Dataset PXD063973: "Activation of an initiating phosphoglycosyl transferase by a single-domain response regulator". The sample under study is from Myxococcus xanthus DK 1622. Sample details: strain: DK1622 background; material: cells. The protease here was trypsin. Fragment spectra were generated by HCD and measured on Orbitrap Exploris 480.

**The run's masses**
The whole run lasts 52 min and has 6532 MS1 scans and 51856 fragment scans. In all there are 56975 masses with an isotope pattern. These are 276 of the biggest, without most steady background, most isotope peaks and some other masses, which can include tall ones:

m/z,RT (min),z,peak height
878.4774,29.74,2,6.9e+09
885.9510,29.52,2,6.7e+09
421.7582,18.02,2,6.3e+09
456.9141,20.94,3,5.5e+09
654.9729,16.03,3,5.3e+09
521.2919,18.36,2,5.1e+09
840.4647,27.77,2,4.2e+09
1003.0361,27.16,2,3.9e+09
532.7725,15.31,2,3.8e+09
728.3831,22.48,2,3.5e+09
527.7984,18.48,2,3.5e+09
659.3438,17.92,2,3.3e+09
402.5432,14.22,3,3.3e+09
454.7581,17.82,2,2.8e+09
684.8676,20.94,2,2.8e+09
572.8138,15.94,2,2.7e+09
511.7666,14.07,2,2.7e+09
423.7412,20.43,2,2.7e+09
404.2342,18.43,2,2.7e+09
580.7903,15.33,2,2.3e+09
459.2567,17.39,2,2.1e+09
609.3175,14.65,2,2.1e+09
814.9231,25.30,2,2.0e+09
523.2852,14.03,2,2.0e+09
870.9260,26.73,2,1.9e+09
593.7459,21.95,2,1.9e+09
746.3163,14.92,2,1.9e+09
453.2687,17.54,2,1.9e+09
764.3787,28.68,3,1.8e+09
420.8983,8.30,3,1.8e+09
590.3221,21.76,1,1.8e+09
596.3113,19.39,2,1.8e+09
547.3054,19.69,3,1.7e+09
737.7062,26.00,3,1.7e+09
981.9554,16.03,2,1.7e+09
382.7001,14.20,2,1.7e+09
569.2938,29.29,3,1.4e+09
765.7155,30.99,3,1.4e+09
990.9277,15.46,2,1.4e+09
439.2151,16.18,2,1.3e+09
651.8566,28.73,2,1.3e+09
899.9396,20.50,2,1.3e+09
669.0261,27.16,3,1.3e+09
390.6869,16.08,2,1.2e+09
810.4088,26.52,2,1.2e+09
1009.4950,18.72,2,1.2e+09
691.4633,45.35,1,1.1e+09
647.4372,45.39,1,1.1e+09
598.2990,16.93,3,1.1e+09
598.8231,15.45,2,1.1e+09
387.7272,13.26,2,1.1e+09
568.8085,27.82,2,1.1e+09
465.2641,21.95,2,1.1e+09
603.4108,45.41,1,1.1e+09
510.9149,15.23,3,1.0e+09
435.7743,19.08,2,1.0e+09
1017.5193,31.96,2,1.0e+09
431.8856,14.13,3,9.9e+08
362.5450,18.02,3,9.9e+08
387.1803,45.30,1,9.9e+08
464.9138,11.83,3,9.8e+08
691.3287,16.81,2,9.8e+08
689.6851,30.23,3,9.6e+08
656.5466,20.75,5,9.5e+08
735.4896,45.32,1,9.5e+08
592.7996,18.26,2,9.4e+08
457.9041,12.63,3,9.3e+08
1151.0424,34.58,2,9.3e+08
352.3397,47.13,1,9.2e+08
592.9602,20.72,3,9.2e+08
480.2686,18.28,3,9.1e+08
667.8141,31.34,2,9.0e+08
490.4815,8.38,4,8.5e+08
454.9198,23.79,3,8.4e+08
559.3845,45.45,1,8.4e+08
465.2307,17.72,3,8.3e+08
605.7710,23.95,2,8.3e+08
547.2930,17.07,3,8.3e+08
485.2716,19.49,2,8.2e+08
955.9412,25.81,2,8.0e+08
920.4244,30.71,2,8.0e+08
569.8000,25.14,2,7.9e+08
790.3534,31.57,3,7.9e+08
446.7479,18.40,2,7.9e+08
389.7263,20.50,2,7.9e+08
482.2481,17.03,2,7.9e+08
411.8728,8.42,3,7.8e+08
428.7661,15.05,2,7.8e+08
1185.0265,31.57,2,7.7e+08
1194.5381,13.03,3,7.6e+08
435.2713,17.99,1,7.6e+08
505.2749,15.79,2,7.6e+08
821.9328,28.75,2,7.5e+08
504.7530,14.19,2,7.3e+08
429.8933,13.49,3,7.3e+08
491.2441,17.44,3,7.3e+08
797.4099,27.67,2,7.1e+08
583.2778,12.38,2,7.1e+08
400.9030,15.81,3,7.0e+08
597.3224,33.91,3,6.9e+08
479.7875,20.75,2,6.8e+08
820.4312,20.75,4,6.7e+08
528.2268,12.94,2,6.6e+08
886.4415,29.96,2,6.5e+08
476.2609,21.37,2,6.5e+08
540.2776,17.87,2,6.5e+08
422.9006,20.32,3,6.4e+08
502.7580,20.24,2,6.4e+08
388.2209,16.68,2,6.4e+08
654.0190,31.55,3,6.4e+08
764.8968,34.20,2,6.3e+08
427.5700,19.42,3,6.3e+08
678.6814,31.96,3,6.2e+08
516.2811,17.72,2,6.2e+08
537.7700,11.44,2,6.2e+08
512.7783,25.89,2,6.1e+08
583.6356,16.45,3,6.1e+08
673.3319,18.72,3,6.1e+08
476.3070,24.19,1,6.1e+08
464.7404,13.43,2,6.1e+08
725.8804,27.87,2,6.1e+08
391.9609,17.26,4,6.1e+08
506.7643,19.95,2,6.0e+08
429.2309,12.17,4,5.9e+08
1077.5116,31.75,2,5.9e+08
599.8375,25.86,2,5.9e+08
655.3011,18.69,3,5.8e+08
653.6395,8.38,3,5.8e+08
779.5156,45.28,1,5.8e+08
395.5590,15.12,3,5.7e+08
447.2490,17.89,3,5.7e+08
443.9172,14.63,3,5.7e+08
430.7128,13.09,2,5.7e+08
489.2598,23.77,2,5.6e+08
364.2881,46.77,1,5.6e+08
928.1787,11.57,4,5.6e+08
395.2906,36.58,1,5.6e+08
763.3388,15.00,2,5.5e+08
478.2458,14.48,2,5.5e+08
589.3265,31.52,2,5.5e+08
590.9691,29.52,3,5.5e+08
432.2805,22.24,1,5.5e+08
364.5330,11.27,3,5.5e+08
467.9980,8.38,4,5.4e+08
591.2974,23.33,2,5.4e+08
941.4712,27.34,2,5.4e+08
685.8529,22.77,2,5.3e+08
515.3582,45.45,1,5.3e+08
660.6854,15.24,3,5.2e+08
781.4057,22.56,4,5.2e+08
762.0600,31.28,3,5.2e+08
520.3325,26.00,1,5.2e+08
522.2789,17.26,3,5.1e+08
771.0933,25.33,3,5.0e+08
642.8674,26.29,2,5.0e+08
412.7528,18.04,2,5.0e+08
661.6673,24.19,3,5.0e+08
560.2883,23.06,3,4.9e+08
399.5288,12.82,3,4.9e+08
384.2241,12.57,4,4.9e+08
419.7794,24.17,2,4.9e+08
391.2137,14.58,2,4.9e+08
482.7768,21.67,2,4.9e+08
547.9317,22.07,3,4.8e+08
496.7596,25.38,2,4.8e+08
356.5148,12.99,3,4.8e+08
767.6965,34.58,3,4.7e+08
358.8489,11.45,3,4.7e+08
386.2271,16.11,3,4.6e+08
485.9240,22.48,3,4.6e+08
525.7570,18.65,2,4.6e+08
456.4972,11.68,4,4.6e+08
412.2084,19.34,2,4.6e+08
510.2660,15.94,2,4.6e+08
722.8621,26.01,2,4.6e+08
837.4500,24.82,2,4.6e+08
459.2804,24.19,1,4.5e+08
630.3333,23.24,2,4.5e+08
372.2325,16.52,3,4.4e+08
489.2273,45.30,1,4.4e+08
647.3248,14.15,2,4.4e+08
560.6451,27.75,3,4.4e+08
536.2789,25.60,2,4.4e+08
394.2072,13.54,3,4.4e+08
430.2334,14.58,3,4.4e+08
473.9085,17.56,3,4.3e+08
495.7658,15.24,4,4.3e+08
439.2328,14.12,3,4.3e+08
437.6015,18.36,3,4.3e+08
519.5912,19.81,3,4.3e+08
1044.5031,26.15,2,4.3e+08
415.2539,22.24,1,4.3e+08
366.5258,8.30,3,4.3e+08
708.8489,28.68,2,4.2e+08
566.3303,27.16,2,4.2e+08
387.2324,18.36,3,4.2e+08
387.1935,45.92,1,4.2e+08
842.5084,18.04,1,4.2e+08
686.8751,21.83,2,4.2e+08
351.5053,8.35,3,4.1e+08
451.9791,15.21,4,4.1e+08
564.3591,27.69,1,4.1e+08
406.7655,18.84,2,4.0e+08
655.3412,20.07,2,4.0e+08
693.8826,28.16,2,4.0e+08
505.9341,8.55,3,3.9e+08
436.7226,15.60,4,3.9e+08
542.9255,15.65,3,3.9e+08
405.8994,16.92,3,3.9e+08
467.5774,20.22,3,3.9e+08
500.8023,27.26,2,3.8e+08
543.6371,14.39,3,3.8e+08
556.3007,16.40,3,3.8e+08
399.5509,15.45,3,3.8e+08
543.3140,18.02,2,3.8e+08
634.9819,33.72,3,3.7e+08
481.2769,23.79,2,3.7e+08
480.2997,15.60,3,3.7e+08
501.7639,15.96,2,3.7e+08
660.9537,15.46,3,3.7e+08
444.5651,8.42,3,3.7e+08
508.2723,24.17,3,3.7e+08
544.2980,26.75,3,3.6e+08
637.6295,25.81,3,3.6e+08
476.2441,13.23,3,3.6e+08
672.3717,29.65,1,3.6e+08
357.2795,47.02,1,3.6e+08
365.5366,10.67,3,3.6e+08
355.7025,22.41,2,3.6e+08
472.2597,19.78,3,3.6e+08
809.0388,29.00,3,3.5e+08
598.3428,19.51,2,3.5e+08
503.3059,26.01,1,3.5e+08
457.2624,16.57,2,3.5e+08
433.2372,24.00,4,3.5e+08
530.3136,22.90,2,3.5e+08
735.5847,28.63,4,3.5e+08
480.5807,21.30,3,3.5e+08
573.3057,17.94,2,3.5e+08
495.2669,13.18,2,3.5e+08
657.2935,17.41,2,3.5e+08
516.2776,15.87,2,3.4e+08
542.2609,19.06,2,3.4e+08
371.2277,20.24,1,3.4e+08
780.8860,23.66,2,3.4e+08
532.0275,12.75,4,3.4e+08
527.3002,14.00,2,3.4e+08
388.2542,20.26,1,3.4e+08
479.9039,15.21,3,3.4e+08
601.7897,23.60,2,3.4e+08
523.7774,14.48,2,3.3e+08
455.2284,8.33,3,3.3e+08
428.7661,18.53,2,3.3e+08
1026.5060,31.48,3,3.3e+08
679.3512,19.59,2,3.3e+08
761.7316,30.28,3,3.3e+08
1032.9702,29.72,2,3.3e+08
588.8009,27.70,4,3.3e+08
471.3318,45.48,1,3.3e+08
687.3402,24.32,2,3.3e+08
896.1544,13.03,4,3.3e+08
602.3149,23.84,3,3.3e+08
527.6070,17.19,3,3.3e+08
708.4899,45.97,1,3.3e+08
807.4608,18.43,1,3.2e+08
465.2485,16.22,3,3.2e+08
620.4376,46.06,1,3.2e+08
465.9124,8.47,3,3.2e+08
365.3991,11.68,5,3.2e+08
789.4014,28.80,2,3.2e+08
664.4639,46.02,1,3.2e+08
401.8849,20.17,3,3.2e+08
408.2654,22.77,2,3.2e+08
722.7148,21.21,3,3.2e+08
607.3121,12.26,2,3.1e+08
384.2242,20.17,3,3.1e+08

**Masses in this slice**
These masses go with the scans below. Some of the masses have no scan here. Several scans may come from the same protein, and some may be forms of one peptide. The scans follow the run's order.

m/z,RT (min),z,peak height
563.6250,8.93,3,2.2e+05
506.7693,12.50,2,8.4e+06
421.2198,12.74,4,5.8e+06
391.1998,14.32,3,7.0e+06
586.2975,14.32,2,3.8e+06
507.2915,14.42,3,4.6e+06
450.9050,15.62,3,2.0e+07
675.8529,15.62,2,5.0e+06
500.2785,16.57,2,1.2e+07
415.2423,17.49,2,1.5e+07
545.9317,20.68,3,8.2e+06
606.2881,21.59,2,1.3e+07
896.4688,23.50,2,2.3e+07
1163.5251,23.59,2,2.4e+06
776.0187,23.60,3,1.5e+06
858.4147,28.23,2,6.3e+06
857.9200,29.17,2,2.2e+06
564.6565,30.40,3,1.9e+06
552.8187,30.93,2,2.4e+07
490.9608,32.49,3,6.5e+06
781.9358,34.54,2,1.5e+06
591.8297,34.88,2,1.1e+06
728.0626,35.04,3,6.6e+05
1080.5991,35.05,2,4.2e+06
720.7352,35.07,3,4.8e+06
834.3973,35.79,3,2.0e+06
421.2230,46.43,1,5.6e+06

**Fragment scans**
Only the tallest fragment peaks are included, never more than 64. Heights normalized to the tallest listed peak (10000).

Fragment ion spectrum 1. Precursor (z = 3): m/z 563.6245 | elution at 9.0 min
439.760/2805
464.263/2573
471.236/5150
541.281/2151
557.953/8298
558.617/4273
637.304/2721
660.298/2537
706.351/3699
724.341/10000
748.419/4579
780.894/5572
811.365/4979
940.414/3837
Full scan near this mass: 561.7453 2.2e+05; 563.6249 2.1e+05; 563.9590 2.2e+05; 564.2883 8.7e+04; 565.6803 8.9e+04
Call: KLKLEHESSEMTTR
P(correct): 90%
Source protein: Transcription termination factor Rho (rho, Q1D0P8)
Identified fragments: b7^2 439.760, precursor-NH3^3 557.953, y5 637.304, y11^2 660.298, y6 724.341, y13^2 780.894, y7 811.365, y8 940.414

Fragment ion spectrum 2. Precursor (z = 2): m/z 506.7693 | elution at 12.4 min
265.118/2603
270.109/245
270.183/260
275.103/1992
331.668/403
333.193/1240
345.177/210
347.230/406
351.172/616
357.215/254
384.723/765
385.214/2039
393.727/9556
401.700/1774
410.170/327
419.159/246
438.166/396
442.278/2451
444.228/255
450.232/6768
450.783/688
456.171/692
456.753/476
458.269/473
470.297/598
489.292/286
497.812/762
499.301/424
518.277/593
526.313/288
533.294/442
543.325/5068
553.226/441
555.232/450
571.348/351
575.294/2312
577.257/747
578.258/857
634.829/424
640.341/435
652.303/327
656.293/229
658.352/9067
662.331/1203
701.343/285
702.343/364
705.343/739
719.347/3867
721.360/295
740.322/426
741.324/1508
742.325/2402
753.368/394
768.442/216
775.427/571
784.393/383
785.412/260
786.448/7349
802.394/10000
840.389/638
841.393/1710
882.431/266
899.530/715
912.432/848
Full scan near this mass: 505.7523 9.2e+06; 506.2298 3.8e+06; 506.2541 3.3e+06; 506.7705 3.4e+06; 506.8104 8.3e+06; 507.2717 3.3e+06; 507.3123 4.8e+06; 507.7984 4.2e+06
Call: LPPGDADVTK
P(correct): 99%
Source protein: Energy-dependent translational throttle protein EttA (mac1, Q1DEU5)
Identified fragments: int PGD 270.109, y3 347.230, y8^2 401.700, y9^2 450.232, int PGDAD 456.171, y5 533.294, int PPGDAD 553.226, y7 705.343, y8-H2O 784.393, y8 802.394, y9-NH3 882.431
Likely interfering peptide: LLKDTPAVR [z=2] - y4 442.278, b4 470.297, y5 543.325, b5 571.348, y6 658.352, y7 786.448, y8 899.530

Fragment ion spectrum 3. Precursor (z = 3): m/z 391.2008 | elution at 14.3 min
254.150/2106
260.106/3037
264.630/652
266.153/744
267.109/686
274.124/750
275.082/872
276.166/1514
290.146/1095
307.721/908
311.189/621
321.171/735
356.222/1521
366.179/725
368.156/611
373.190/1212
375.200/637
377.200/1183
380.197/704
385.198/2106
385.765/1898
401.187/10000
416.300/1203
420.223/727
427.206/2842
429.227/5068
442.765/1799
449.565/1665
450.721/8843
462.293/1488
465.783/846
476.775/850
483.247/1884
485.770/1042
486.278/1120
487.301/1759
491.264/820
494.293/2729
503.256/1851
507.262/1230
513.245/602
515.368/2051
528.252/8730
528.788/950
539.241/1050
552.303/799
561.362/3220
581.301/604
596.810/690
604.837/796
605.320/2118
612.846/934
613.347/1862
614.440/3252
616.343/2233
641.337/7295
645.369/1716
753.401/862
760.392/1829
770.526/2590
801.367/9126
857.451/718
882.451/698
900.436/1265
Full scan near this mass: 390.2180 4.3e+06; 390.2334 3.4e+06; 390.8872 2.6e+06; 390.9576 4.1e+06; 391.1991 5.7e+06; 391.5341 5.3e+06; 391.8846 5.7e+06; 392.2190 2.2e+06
Call: GTIVC[Carbamidomethyl]ITHDR
P(correct): 99%
Source protein: Energy-dependent translational throttle protein EttA (mac1, Q1DEU5)
Identified fragments: b3-H2O 254.150, int VC[Carbamidomethyl] 260.106, y4^2 264.630, int C[Carbamidomethyl]I 274.124, y2 290.146, y5^2 321.171, int IVC[Carbamidomethyl] 373.190, precursor-H2O^3 385.198, y6^2 401.187, y3 427.206, y7^2 450.721, int IVC[Carbamidomethyl]I 486.278, y8^2 507.262, b5-H2O 513.245, y4 528.252, y5 641.337, y6 801.367, b8 882.451, y7 900.436
Likely interfering peptide: LTHEVVEHLQEAR [z=4] - y3 375.200, y4 503.256, y5 616.343, y6 753.401

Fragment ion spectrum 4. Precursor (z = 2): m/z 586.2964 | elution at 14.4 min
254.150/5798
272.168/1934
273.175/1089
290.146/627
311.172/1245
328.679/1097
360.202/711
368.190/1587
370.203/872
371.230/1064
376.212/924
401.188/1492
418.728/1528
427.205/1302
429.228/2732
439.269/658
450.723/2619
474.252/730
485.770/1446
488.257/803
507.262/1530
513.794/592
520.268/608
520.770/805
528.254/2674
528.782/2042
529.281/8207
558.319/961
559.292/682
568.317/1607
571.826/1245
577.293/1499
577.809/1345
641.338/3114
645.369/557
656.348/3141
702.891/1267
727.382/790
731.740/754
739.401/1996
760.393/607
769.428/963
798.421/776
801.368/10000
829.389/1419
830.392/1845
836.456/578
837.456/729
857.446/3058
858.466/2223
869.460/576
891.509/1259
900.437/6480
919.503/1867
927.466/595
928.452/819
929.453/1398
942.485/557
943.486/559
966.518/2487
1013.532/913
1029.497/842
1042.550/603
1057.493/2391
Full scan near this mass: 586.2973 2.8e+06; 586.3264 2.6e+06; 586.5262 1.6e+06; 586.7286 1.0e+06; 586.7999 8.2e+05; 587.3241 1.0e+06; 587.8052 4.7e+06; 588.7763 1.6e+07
Same neutral mass as scan 3, in a different charge state and at about the same time. The peaks in common include that scan's y3, y4, y5, y6, y6^2, y7, y7^2 and y8^2.
Call: GTIVC[Carbamidomethyl]ITHDR
P(correct): 99%
Source protein: Energy-dependent translational throttle protein EttA (mac1, Q1DEU5)
Identified fragments: b3-H2O 254.150, y2 290.146, b4 371.230, y6^2 401.188, y3 427.205, y7^2 450.723, y8^2 507.262, y4 528.254, precursor-H2O^2 577.293, y5 641.338, b7-H2O 727.382, y6 801.368, y7 900.437

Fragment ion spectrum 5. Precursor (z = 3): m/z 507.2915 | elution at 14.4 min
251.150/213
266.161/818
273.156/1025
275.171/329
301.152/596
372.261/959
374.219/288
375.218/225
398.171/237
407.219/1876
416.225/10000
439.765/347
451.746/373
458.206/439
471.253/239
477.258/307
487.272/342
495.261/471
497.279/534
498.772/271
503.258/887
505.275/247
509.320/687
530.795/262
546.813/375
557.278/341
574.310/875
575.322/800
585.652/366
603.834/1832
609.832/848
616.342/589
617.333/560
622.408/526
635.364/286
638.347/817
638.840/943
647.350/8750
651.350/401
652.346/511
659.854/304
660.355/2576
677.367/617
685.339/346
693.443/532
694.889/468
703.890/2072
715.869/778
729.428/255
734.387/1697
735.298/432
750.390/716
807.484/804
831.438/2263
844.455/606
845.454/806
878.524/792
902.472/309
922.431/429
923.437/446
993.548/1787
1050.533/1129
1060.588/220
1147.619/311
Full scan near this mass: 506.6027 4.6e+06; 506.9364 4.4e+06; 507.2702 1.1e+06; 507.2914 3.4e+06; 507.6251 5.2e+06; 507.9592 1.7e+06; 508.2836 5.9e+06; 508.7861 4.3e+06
Call: ILSGGVDANALHKPK
P(correct): 99%
Source protein: Transcription termination factor Rho (rho, Q1D0P8)
Identified fragments: y3 372.261, y8^2 439.765, y9^2 497.279, y4 509.320, y10^2 546.813, y11^2 575.322, y12^2 603.834, y5 622.408, y13-H2O^2 638.347, y13-NH3^2 638.840, y13^2 647.350, y6 693.443, y14-H2O^2 694.889, y14^2 703.890, y7 807.484, y8 878.524, y9 993.548
Likely interfering peptide: AQTASSKDLLEQAR [z=3] - b3 301.152, y4 503.258, y5 616.342, y6 729.428, y7 844.455

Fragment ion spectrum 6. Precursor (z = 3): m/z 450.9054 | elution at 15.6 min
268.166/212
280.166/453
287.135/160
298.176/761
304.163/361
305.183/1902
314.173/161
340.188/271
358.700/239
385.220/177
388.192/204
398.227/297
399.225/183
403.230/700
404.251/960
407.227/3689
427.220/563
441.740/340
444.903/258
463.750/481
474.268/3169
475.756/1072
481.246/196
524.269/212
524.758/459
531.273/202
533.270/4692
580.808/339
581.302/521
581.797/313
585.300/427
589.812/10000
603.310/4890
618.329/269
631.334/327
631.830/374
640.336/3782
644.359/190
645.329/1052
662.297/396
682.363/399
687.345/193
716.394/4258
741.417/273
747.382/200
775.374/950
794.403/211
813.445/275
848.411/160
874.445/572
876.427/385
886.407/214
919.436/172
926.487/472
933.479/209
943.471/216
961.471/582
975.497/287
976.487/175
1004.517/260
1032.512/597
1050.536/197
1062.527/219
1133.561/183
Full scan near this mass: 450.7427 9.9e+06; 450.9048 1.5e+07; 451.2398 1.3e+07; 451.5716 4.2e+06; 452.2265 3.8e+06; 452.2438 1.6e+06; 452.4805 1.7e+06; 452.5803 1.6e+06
Call: ATLDRFNEVSAK
P(correct): 99%
Source protein: Energy-dependent translational throttle protein EttA (mac1, Q1DEU5)
Identified fragments: b3-H2O 268.166, y3 305.183, int LDR 385.220, y4 404.251, precursor-H2O^3 444.903, y8^2 475.756, y9-H2O^2 524.269, y9-NH3^2 524.758, y9^2 533.270, y10-H2O^2 580.808, y10-NH3^2 581.302, y10^2 589.812, y11-H2O^2 631.334, y11-H2O^2 iso1 631.830, y11^2 640.336, b6-NH3 687.345, y7 794.403, y8-NH3 933.479, b10 1133.561
Likely interfering peptide: SPLEAVER [z=2] - b3 298.176, y2 304.163, y3 403.230, b4 427.220, y4 474.268, y5 603.310, y6 716.394, y7 813.445

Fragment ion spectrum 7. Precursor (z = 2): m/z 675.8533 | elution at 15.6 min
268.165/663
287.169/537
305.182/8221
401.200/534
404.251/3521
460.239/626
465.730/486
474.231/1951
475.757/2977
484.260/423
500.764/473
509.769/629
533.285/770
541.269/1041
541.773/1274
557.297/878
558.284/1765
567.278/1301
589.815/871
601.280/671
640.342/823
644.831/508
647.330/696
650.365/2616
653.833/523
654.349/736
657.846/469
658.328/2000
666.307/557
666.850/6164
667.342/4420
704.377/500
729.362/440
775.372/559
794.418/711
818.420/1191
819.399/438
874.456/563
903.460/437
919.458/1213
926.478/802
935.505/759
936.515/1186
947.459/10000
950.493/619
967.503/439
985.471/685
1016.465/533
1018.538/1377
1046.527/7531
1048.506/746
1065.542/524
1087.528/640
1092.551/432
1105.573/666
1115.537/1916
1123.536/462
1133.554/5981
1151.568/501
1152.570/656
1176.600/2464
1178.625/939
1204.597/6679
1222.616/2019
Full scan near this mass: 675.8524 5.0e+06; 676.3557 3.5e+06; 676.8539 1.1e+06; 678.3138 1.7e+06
The same neutral mass as scan 6, in a different charge state and at about the same time. Recurring here: that scan's b10, y3, y4, y7, y8^2, y10^2 and y11^2.
Call: ATLDRFNEVSAK
P(correct): 99%
Source protein: Energy-dependent translational throttle protein EttA (mac1, Q1DEU5)
Identified fragments: b3-H2O 268.165, y3-H2O 287.169, y3 305.182, b4 401.200, y4 404.251, b8^2 474.231, y8^2 475.757, y5 533.285, b5 557.297, b10-H2O^2 558.284, b10^2 567.278, y10^2 589.815, y11^2 640.342, y6 647.330, precursor-H2O^2 666.850, precursor-NH3^2 667.342, b6 704.377, y7 794.418, b7 818.420, a8 919.458, b8 947.459, y8 950.493, a9 1018.538, b9 1046.527, y9-NH3 1048.506, y9 1065.542, b10-H2O 1115.537, b10 1133.554, a11 1176.600, y10 1178.625, b11 1204.597

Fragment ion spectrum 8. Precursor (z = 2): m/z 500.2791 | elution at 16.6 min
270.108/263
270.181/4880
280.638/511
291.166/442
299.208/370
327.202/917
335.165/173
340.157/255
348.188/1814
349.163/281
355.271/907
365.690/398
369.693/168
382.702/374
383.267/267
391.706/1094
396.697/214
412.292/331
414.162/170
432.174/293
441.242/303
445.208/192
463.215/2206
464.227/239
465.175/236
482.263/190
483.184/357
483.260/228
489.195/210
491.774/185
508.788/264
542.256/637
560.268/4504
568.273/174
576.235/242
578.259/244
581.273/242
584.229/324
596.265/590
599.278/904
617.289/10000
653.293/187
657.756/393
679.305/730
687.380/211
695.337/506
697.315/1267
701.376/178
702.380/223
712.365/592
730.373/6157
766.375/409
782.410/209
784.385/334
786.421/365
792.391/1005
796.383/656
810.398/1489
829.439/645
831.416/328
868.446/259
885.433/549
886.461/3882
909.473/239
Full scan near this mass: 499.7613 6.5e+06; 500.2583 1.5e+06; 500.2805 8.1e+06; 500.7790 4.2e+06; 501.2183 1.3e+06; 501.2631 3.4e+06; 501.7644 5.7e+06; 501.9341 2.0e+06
Call: IGVIGPN[Deamidated]GSGK
P(correct): 99%
Source protein: Energy-dependent translational throttle protein EttA (mac1, Q1DEU5)
Identified fragments: int GPN[Deamidated] 270.108, b3 270.181, y6^2 280.638, y3 291.166, int GVIG 327.202, y4 348.188, a4 355.271, y8^2 365.690, b4 383.267, int PN[Deamidated]GSG 414.162, y5-H2O 445.208, y5 463.215, y6-H2O 542.256, y6 560.268, y7-H2O 599.278, y7 617.289, y8-H2O 712.365, y8 730.373, y9 829.439, y10-H2O 868.446, y10 886.461

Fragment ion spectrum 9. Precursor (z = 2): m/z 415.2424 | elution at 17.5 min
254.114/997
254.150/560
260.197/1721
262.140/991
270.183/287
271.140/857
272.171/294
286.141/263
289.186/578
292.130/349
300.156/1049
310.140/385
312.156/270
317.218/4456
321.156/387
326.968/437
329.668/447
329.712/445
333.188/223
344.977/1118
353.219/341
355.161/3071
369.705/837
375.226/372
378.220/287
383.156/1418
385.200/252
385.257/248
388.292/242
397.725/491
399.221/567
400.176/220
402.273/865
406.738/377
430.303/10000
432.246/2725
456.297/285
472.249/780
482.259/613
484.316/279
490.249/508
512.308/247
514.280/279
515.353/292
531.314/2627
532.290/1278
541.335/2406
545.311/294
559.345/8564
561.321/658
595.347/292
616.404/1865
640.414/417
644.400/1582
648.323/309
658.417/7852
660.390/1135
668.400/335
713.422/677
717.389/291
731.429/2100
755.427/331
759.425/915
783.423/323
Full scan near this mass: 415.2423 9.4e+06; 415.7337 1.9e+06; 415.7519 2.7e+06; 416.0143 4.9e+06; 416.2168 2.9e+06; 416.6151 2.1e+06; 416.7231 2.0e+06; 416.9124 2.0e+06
Call: GNVELGLK
P(correct): 98%
Source protein: Energy-dependent translational throttle protein EttA (mac1, Q1DEU5)
Identified fragments: b3-NH3 254.114, y2 260.197, b3 271.140, int ELG 300.156, y3 317.218, y6^2 329.712, y7-NH3^2 378.220, b4-NH3 383.156, int VELG 399.221, y4 430.303, y5-H2O 541.335, y5 559.345, y6 658.417, y7-NH3 755.427

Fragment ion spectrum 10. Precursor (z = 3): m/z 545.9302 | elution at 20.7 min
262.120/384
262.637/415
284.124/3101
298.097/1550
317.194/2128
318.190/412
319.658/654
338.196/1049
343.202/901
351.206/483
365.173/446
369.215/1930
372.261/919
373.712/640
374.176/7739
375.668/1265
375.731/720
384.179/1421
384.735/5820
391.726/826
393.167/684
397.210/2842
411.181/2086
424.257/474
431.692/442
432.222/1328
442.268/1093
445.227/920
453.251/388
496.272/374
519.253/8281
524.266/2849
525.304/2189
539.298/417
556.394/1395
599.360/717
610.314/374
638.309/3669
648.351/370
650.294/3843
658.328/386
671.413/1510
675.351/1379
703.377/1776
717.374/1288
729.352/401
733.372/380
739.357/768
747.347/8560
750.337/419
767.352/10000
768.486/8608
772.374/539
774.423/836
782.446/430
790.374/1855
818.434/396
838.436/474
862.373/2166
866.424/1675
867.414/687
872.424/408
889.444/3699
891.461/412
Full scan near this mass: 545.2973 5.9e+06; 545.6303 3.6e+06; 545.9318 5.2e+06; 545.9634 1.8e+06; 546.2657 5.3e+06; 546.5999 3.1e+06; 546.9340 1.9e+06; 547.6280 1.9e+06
Call: VDKVNFADPMSDAAR
P(correct): 99%
Source protein: Transcription termination factor Rho (rho, Q1D0P8)
Identified fragments: int ADP 284.124, y3 317.194, b3 343.202, y7-H2O^2 365.173, y7^2 374.176, b4-H2O 424.257, y8^2 431.692, y4 432.222, b4 442.268, b8^2 445.227, y5 519.253, y6 650.294, b6 703.377, y7 747.347, b7 774.423, y8 862.373, b8-NH3 872.424, b8 889.444

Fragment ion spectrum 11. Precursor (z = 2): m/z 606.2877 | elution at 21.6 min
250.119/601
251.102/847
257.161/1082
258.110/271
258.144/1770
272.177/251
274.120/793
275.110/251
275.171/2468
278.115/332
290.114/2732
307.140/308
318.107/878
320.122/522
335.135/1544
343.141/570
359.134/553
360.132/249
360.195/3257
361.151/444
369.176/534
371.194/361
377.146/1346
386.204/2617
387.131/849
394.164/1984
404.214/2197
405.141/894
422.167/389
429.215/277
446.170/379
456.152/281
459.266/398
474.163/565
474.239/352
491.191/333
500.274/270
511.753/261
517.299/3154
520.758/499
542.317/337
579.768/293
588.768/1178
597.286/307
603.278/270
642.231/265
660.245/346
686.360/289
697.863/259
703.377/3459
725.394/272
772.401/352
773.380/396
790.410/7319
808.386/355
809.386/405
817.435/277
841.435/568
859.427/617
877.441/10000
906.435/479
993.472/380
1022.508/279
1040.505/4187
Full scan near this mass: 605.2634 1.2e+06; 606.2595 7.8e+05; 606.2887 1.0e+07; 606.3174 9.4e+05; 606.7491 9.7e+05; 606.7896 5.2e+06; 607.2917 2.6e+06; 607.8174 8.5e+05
Call: GNYSSWLEQK
P(correct): 99%
Source protein: Energy-dependent translational throttle protein EttA (mac1, Q1DEU5)
Identified fragments: int NY-CO 250.119, int YS 251.102, y2-H2O 257.161, int EQ 258.110, y2-NH3 258.144, int SW 274.120, y2 275.171, int NY 278.115, a3 307.140, b3-NH3 318.107, b3 335.135, int SSW-H2O 343.141, int SSW 361.151, int LEQ 371.194, y3-H2O 386.204, y3 404.214, b4-NH3 405.141, b4 422.167, int WLE 429.215, b5-H2O 491.191, y4-NH3 500.274, y8-H2O^2 511.753, y4 517.299, y8^2 520.758, precursor-H2O^2 597.286, y5 703.377, y6-H2O 772.401, y6-NH3 773.380, y6 790.410, y7-H2O 859.427, y7 877.441, y8 1040.505

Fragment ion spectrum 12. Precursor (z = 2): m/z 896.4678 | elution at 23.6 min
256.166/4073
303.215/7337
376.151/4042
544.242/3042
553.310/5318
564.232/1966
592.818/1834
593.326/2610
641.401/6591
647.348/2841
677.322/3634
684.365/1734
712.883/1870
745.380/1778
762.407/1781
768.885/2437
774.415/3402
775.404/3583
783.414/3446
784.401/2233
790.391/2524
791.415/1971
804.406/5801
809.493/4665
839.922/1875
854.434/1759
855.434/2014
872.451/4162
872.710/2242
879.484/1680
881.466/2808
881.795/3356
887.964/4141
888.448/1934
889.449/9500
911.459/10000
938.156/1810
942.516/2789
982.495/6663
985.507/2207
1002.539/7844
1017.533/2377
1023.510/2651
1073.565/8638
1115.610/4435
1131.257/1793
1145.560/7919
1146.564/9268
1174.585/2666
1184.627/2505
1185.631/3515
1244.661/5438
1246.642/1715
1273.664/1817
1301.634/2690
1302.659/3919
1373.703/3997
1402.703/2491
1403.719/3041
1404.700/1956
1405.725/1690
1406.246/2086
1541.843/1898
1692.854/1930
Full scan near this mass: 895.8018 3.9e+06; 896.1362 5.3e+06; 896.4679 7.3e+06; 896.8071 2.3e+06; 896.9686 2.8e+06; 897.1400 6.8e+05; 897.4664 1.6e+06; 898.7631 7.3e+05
Call: IAAYEELLNQTQDKR
P(correct): 99%
Source protein: Energy-dependent translational throttle protein EttA (mac1, Q1DEU5)
Identified fragments: b3 256.166, y2 303.215, y5 647.348, b6 677.322, a7 762.407, y12^2 768.885, y6 775.404, b7 790.391, y13^2 804.406, y14^2 839.922, precursor-NH3^2 887.964, y7 889.449, y8-NH3 985.507, y8 1002.539, b9 1017.533, y9 1115.610, y10 1244.661, b11 1246.642, y11 1373.703
Likely interfering peptide: KVLNSVPAPYDVTGVYAGATEPTHAK [z=3] - y5 553.310, b6 641.401, b8 809.493, y8 854.434, y9 911.459, y10 982.495, y11 1145.560, b11 1184.627, y14 1402.703

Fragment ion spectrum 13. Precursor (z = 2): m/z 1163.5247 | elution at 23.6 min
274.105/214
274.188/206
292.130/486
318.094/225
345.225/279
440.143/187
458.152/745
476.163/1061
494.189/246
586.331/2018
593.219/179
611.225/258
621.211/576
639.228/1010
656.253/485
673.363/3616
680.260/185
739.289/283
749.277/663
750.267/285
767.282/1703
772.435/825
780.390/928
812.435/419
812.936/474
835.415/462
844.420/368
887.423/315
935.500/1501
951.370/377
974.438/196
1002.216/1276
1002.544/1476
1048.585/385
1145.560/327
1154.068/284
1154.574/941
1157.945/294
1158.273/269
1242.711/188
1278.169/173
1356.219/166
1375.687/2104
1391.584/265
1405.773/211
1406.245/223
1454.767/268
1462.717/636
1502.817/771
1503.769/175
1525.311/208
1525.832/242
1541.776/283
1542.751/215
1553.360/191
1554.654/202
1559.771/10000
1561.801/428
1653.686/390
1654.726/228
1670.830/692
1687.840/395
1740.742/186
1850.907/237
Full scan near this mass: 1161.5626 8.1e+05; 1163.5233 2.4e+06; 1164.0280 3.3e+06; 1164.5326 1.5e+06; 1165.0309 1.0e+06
Call: SADSDYQPSPDDIYVSPSQVR
P(correct): 99%
Source protein: Transcription termination factor Rho (rho, Q1D0P8)
Identified fragments: b3 274.105, y2 274.188, int YQ 292.130, int DSD 318.094, b5-H2O 458.152, b5 476.163, int SDYQ 494.189, y5 586.331, b6-H2O 621.211, b6 639.228, y6 673.363, a7 739.289, b7-H2O 749.277, b7-NH3 750.267, b7 767.282, y7 772.435, y14^2 780.390, y15-H2O^2 835.415, y15^2 844.420, y8 935.500, b9 951.370, y9 1048.585, y12 1375.687, b13 1391.584, y13 1462.717, y14-H2O 1541.776, y14-NH3 1542.751, y14 1559.771, b15 1653.686, y15-NH3 1670.830, y15 1687.840, b16 1740.742, y16 1850.907

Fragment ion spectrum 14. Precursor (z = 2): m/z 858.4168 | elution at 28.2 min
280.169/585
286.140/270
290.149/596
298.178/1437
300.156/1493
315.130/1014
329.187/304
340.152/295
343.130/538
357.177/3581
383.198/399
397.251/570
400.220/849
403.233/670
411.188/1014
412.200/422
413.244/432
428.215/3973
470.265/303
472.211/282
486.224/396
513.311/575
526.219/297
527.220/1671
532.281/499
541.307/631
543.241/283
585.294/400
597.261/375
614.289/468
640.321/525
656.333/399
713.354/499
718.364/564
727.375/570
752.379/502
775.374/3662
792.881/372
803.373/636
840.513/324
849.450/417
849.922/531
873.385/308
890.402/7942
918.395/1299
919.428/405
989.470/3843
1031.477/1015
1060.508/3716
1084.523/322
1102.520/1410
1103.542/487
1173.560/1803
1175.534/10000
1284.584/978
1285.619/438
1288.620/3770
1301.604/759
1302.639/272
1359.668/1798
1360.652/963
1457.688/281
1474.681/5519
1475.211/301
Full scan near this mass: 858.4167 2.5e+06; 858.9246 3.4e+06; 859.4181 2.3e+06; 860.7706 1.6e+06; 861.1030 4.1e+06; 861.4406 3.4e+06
Call: LQDAIDAVN[Deamidated]GWELDR
P(correct): 99%
Source protein: Energy-dependent translational throttle protein EttA (mac1, Q1DEU5)
Identified fragments: int DAV 286.140, y2 290.149, int DAI 300.156, int QDA 315.130, a3 329.187, b3-NH3 340.152, b3 357.177, a4 400.220, y3 403.233, b4-NH3 411.188, b4 428.215, y4 532.281, b5 541.307, b6 656.333, y5 718.364, b7 727.375, y6 775.374, y14-H2O^2 792.881, y7-NH3 873.385, y7 890.402, y8 989.470, y9 1060.508, y10 1175.534, y11 1288.620, y12 1359.668, y13 1474.681

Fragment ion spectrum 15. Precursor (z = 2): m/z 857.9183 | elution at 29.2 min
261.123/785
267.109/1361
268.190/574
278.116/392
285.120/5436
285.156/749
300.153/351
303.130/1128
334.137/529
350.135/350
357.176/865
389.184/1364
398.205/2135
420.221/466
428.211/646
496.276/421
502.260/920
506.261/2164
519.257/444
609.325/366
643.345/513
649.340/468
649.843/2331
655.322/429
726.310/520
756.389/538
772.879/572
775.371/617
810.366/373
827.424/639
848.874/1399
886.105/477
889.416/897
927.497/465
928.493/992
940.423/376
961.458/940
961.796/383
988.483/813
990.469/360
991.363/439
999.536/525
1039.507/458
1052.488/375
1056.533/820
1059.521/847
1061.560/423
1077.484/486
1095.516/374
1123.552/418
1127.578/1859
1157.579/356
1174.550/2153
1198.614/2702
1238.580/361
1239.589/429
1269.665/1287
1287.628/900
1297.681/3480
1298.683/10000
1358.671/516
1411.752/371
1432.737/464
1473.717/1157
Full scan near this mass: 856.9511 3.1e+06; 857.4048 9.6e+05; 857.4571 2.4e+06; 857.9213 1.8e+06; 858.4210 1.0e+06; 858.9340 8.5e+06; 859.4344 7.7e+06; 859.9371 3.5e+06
Against scan 14, the neutral mass is about 1.00 Da lighter. Shared peaks include scan 14's b3, b4 and y6. Shifted by that mass: that scan's y7 to 889.416, y8 to 988.483, y9 to 1059.521, y10 to 1174.550, y11 to 1287.628.
Call: LQDAIDAVNGWELDR
P(correct): 90%
Source protein: Energy-dependent translational throttle protein EttA (mac1, Q1DEU5)
Identified fragments: b3 357.176, b4 428.211, y6 775.371, y7 889.416, y8 988.483, y9 1059.521, y10 1174.550, y11 1287.628, y12 1358.671, y13 1473.717
Likely interfering peptide: NSTIPTTAGQVFTTFK [z=2] - b3 303.130, y4 496.276, y5 643.345, y8 927.497, y12 1297.681

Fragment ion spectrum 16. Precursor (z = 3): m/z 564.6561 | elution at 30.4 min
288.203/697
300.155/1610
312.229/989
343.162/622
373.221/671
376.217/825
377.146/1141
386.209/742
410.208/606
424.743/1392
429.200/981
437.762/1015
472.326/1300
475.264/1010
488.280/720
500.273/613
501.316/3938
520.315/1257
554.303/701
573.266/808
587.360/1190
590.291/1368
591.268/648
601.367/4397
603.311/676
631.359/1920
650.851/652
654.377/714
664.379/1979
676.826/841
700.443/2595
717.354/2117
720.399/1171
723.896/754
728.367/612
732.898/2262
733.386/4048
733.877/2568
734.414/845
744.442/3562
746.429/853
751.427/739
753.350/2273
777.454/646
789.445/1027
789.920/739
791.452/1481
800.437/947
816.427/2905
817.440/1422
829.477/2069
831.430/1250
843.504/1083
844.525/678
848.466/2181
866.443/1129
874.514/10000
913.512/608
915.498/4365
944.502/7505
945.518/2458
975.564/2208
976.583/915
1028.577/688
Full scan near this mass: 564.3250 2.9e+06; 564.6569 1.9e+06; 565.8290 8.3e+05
Call: ILFDNLTPLYPTRK selected as M+1
P(correct): 99%
Source protein: Transcription termination factor Rho (rho, Q1D0P8)
Identified fragments: int DNL 343.162, int FDN 377.146, y7^2 437.762, y8^2 488.280, y4 501.316, b5 603.311, y11-NH3^2 650.851, y5 664.379, y12-H2O^2 723.896, y12^2 732.898, y6 777.454, y13^2 789.445, b7 817.440, y7 874.514, y8 975.564

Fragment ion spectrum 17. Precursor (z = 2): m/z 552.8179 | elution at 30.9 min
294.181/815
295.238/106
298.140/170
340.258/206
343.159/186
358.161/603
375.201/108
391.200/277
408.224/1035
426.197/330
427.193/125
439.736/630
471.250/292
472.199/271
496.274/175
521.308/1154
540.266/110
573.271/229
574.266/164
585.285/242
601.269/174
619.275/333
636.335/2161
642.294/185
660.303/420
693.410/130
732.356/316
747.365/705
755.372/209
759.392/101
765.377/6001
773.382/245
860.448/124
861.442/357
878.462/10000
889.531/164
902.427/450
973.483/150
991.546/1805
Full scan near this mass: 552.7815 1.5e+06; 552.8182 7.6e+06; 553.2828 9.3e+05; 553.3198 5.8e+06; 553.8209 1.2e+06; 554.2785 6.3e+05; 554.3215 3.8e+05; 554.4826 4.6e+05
Call: LLIEDLNFK
P(correct): 99%
Source protein: Energy-dependent translational throttle protein EttA (mac1, Q1DEU5)
Identified fragments: y2 294.181, b3 340.258, int DLN 343.159, int IED 358.161, int LNF 375.201, y3-NH3 391.200, y3 408.224, y7^2 439.736, y8^2 496.274, y4 521.308, y5 636.335, y6-H2O 747.365, y6 765.377, y7-H2O 860.448, y7-NH3 861.442, y7 878.462, y8 991.546

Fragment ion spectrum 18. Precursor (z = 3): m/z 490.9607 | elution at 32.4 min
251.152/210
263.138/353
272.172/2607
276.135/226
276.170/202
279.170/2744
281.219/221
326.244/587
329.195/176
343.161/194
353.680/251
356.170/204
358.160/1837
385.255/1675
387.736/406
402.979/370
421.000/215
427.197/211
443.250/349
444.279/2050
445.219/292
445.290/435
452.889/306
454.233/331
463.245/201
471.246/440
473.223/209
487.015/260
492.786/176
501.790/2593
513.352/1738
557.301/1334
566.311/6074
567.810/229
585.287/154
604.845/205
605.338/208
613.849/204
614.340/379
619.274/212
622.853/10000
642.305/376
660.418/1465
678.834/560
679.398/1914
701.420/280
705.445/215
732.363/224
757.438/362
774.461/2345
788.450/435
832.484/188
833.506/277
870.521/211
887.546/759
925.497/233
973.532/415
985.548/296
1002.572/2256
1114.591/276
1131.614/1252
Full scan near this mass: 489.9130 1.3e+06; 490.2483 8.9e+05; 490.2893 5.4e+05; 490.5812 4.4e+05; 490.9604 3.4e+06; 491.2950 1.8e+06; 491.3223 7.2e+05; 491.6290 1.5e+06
Relative to scan 17, the neutral mass is about 366.24 Da heavier. Shifted by that mass: that scan's y2 to 660.418 (y5 here), y3 to 774.461 (y6 here), y4 to 887.546 (y7 here), y5 to 1002.572 (y8 here), y6 to 1131.614 (y9 here).
Call: LLIEDLNFKLPR
P(correct): 99%
Source protein: Energy-dependent translational throttle protein EttA (mac1, Q1DEU5)
Identified fragments: y2 272.172, int FK 276.170, int DLN 343.161, int IED 358.160, y3 385.255, y6^2 387.736, y7^2 444.279, int LIED 471.246, y8-H2O^2 492.786, y8^2 501.790, y4 513.352, y9-H2O^2 557.301, y9^2 566.311, y10-H2O^2 613.849, y10-NH3^2 614.340, y10^2 622.853, y5 660.418, y11^2 679.398, y6-NH3 757.438, y6 774.461, y7-NH3 870.521, y7 887.546, y8-NH3 985.548, y8 1002.572, y9-NH3 1114.591, y9 1131.614

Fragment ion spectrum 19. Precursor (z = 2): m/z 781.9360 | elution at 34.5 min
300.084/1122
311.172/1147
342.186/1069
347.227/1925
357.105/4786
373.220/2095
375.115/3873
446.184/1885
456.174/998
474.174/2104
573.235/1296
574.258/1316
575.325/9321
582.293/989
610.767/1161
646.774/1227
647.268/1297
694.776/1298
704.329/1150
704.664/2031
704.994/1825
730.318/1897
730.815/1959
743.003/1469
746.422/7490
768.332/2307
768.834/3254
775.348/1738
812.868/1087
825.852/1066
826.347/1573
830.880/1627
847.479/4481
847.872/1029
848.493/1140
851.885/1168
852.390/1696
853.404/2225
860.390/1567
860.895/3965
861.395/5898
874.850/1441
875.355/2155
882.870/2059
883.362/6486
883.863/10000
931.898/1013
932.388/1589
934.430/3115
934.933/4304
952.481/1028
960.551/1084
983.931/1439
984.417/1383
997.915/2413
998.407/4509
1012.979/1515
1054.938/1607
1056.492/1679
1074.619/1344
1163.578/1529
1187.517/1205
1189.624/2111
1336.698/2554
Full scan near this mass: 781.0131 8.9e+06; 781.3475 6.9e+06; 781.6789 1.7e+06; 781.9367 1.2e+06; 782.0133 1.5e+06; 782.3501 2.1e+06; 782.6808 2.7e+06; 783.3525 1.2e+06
Call: ILFDNLTPLYPTR
P(correct): 90%
Source protein: Transcription termination factor Rho (rho, Q1D0P8)
Identified fragments: y3 373.220, y6 746.422, y7 847.479, y8 960.551, y10 1189.624, y11 1336.698

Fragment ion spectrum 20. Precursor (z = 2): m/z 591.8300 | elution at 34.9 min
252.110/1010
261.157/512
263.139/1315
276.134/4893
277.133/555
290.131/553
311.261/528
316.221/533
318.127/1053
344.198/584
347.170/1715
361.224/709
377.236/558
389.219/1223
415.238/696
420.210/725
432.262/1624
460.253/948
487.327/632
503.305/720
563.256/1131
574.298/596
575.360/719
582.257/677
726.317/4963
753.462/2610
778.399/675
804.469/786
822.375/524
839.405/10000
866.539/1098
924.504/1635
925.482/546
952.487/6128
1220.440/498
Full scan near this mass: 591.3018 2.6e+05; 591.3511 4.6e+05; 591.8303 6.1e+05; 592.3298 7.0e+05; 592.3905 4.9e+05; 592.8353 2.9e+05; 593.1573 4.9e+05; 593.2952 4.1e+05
Call: NHPDVYLIVL
P(correct): 98%
Source protein: Transcription termination factor Rho (rho, Q1D0P8)
Identified fragments: b2 252.110, int VY 263.139, b7^2 420.210, b5 563.256, b6 726.317, b7-NH3 822.375, b7 839.405, b8 952.487

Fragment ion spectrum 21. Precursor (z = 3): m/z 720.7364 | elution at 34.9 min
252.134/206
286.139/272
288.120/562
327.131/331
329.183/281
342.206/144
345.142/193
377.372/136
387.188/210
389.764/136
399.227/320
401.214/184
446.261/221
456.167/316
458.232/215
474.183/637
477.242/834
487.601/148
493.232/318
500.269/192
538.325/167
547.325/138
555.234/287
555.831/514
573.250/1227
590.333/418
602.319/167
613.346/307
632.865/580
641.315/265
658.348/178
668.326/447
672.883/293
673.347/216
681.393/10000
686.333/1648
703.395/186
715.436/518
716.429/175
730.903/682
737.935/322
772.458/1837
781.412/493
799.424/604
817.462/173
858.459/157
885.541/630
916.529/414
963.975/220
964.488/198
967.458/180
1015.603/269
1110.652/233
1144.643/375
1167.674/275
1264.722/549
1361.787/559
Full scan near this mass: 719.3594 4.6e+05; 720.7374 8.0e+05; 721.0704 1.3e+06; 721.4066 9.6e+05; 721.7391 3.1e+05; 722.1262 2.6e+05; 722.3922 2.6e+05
Call: DATGEVIIPPGPQLGGLVVEAK
P(correct): 99%
Source protein: Energy-dependent translational throttle protein EttA (mac1, Q1DEU5)
Identified fragments: int PPG 252.134, int GEV 286.139, b3 288.120, b4-H2O 327.131, y3-H2O 329.183, b4 345.142, int TGEV 387.188, int GEVI 399.227, y4 446.261, b5-H2O 456.167, b5 474.183, int PPGPQ 477.242, y11^2 555.831, b6 573.250, int PPGPQL 590.333, y13^2 632.865, b7-H2O 668.326, y14-NH3^2 672.883, y14^2 681.393, b7 686.333, y7 715.436, y15^2 737.935, y8 772.458, b8-H2O 781.412, b8 799.424, y9 885.541, y11 1110.652, y12 1167.674, y13 1264.722, y14 1361.787

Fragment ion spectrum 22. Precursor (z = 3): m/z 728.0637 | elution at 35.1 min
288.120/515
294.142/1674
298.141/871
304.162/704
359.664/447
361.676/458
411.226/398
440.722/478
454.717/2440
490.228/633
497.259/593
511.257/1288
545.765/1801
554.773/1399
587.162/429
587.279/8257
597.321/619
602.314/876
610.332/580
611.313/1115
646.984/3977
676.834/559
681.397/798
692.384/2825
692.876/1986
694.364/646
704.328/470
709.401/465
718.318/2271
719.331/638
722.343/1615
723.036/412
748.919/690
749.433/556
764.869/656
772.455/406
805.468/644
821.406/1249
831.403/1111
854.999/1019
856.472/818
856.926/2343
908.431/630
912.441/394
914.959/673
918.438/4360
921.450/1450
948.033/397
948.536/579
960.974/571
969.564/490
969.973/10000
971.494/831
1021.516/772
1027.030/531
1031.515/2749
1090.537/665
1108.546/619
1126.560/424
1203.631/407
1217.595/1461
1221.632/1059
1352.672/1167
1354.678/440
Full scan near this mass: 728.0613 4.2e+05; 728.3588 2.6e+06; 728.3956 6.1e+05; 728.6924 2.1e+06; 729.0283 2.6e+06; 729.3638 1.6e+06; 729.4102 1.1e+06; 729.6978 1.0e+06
Call: unidentified

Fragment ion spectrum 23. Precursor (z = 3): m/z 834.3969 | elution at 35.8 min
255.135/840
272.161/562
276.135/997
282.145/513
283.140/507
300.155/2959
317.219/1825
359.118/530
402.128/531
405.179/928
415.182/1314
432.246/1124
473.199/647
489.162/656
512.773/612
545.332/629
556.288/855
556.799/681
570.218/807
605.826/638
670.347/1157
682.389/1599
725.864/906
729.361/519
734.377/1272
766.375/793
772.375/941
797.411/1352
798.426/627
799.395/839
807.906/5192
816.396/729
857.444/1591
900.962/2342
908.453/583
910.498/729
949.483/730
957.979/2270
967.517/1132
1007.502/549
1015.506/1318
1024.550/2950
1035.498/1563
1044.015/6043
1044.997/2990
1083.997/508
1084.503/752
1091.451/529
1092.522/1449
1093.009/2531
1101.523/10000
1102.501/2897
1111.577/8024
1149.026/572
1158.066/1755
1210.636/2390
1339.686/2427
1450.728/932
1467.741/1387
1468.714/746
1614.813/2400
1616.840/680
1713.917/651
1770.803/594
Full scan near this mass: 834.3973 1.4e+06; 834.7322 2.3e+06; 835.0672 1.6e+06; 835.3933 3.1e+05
Call: DALDGDNSVFQEVSGGLDHLDLGK
P(correct): 99%
Source protein: Energy-dependent translational throttle protein EttA (mac1, Q1DEU5)
Identified fragments: a3 272.161, int FQ 276.135, b3-H2O 282.145, b3 300.155, y3 317.219, int DGDN 402.128, int FQE 405.179, b4 415.182, y4 432.246, y10^2 512.773, y5 545.332, y11^2 556.288, y12^2 605.826, y13^2 670.347, y6 682.389, y14-NH3^2 725.864, y14^2 734.377, y22^3 772.375, y7 797.411, y15-NH3^2 799.395, y15^2 807.906, y16^2 857.444, y17^2 900.962, y8 910.498, y18-NH3^2 949.483, y18^2 957.979, y9 967.517, y10-NH3 1007.502, y19^2 1015.506, y10 1024.550, y20-NH3^2 1035.498, y20^2 1044.015, b21-H2O^2 1083.997, b21-H2O^2 iso1 1084.503, y21-H2O^2 1092.522, y21^2 1101.523, y11 1111.577, y22^2 1158.066, y12 1210.636, y13 1339.686, y14-NH3 1450.728, y14 1467.741, y15 1614.813

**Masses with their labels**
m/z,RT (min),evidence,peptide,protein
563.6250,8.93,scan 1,KLKLEHESSEMTTR,rho
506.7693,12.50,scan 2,LPPGDADVTK,mac1
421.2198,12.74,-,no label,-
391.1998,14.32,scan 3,GTIVC[Carbamidomethyl]ITHDR,mac1
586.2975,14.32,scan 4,GTIVC[Carbamidomethyl]ITHDR,mac1
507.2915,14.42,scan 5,ILSGGVDANALHKPK,rho
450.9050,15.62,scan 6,ATLDRFNEVSAK,mac1
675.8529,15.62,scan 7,ATLDRFNEVSAK,mac1
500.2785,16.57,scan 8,IGVIGPN[Deamidated]GSGK,mac1
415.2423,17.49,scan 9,GNVELGLK,mac1
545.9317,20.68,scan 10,VDKVNFADPMSDAAR,rho
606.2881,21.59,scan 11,GNYSSWLEQK,mac1
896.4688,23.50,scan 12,IAAYEELLNQTQDKR,mac1
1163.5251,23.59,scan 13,SADSDYQPSPDDIYVSPSQVR,rho
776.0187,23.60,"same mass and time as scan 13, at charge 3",SADSDYQPSPDDIYVSPSQVR,rho
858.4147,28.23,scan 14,LQDAIDAVN[Deamidated]GWELDR,mac1
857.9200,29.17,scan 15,LQDAIDAVNGWELDR,mac1
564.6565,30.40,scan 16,ILFDNLTPLYPTRK selected as M+1,rho
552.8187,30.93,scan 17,LLIEDLNFK,mac1
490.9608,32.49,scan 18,LLIEDLNFKLPR,mac1
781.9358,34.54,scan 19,ILFDNLTPLYPTR,rho
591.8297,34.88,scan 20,NHPDVYLIVL,rho
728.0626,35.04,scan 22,no label,-
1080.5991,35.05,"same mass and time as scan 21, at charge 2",DATGEVIIPPGPQLGGLVVEAK,mac1
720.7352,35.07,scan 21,DATGEVIIPPGPQLGGLVVEAK,mac1
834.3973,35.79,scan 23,DALDGDNSVFQEVSGGLDHLDLGK,mac1
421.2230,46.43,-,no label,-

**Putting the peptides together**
- Scans 1, 5, 10, 13, 16, 19 and 20: 7 peptides of Transcription termination factor Rho (rho, Q1D0P8). These scans cover residues 70-90, 119-133, 136-162, 200-209 and 286-300 of its 420 residues.
- Scans 2, 3, 4, 6, 7, 8, 9, 11, 12, 14, 15, 17, 18, 21 and 23: 12 peptides of Energy-dependent translational throttle protein EttA (mac1, Q1DEU5). These scans cover residues 35-45, 88-95, 99-110, 130-144, 155-164, 212-221, 244-253, 293-329, 339-350 and 398-421 of its 559 residues.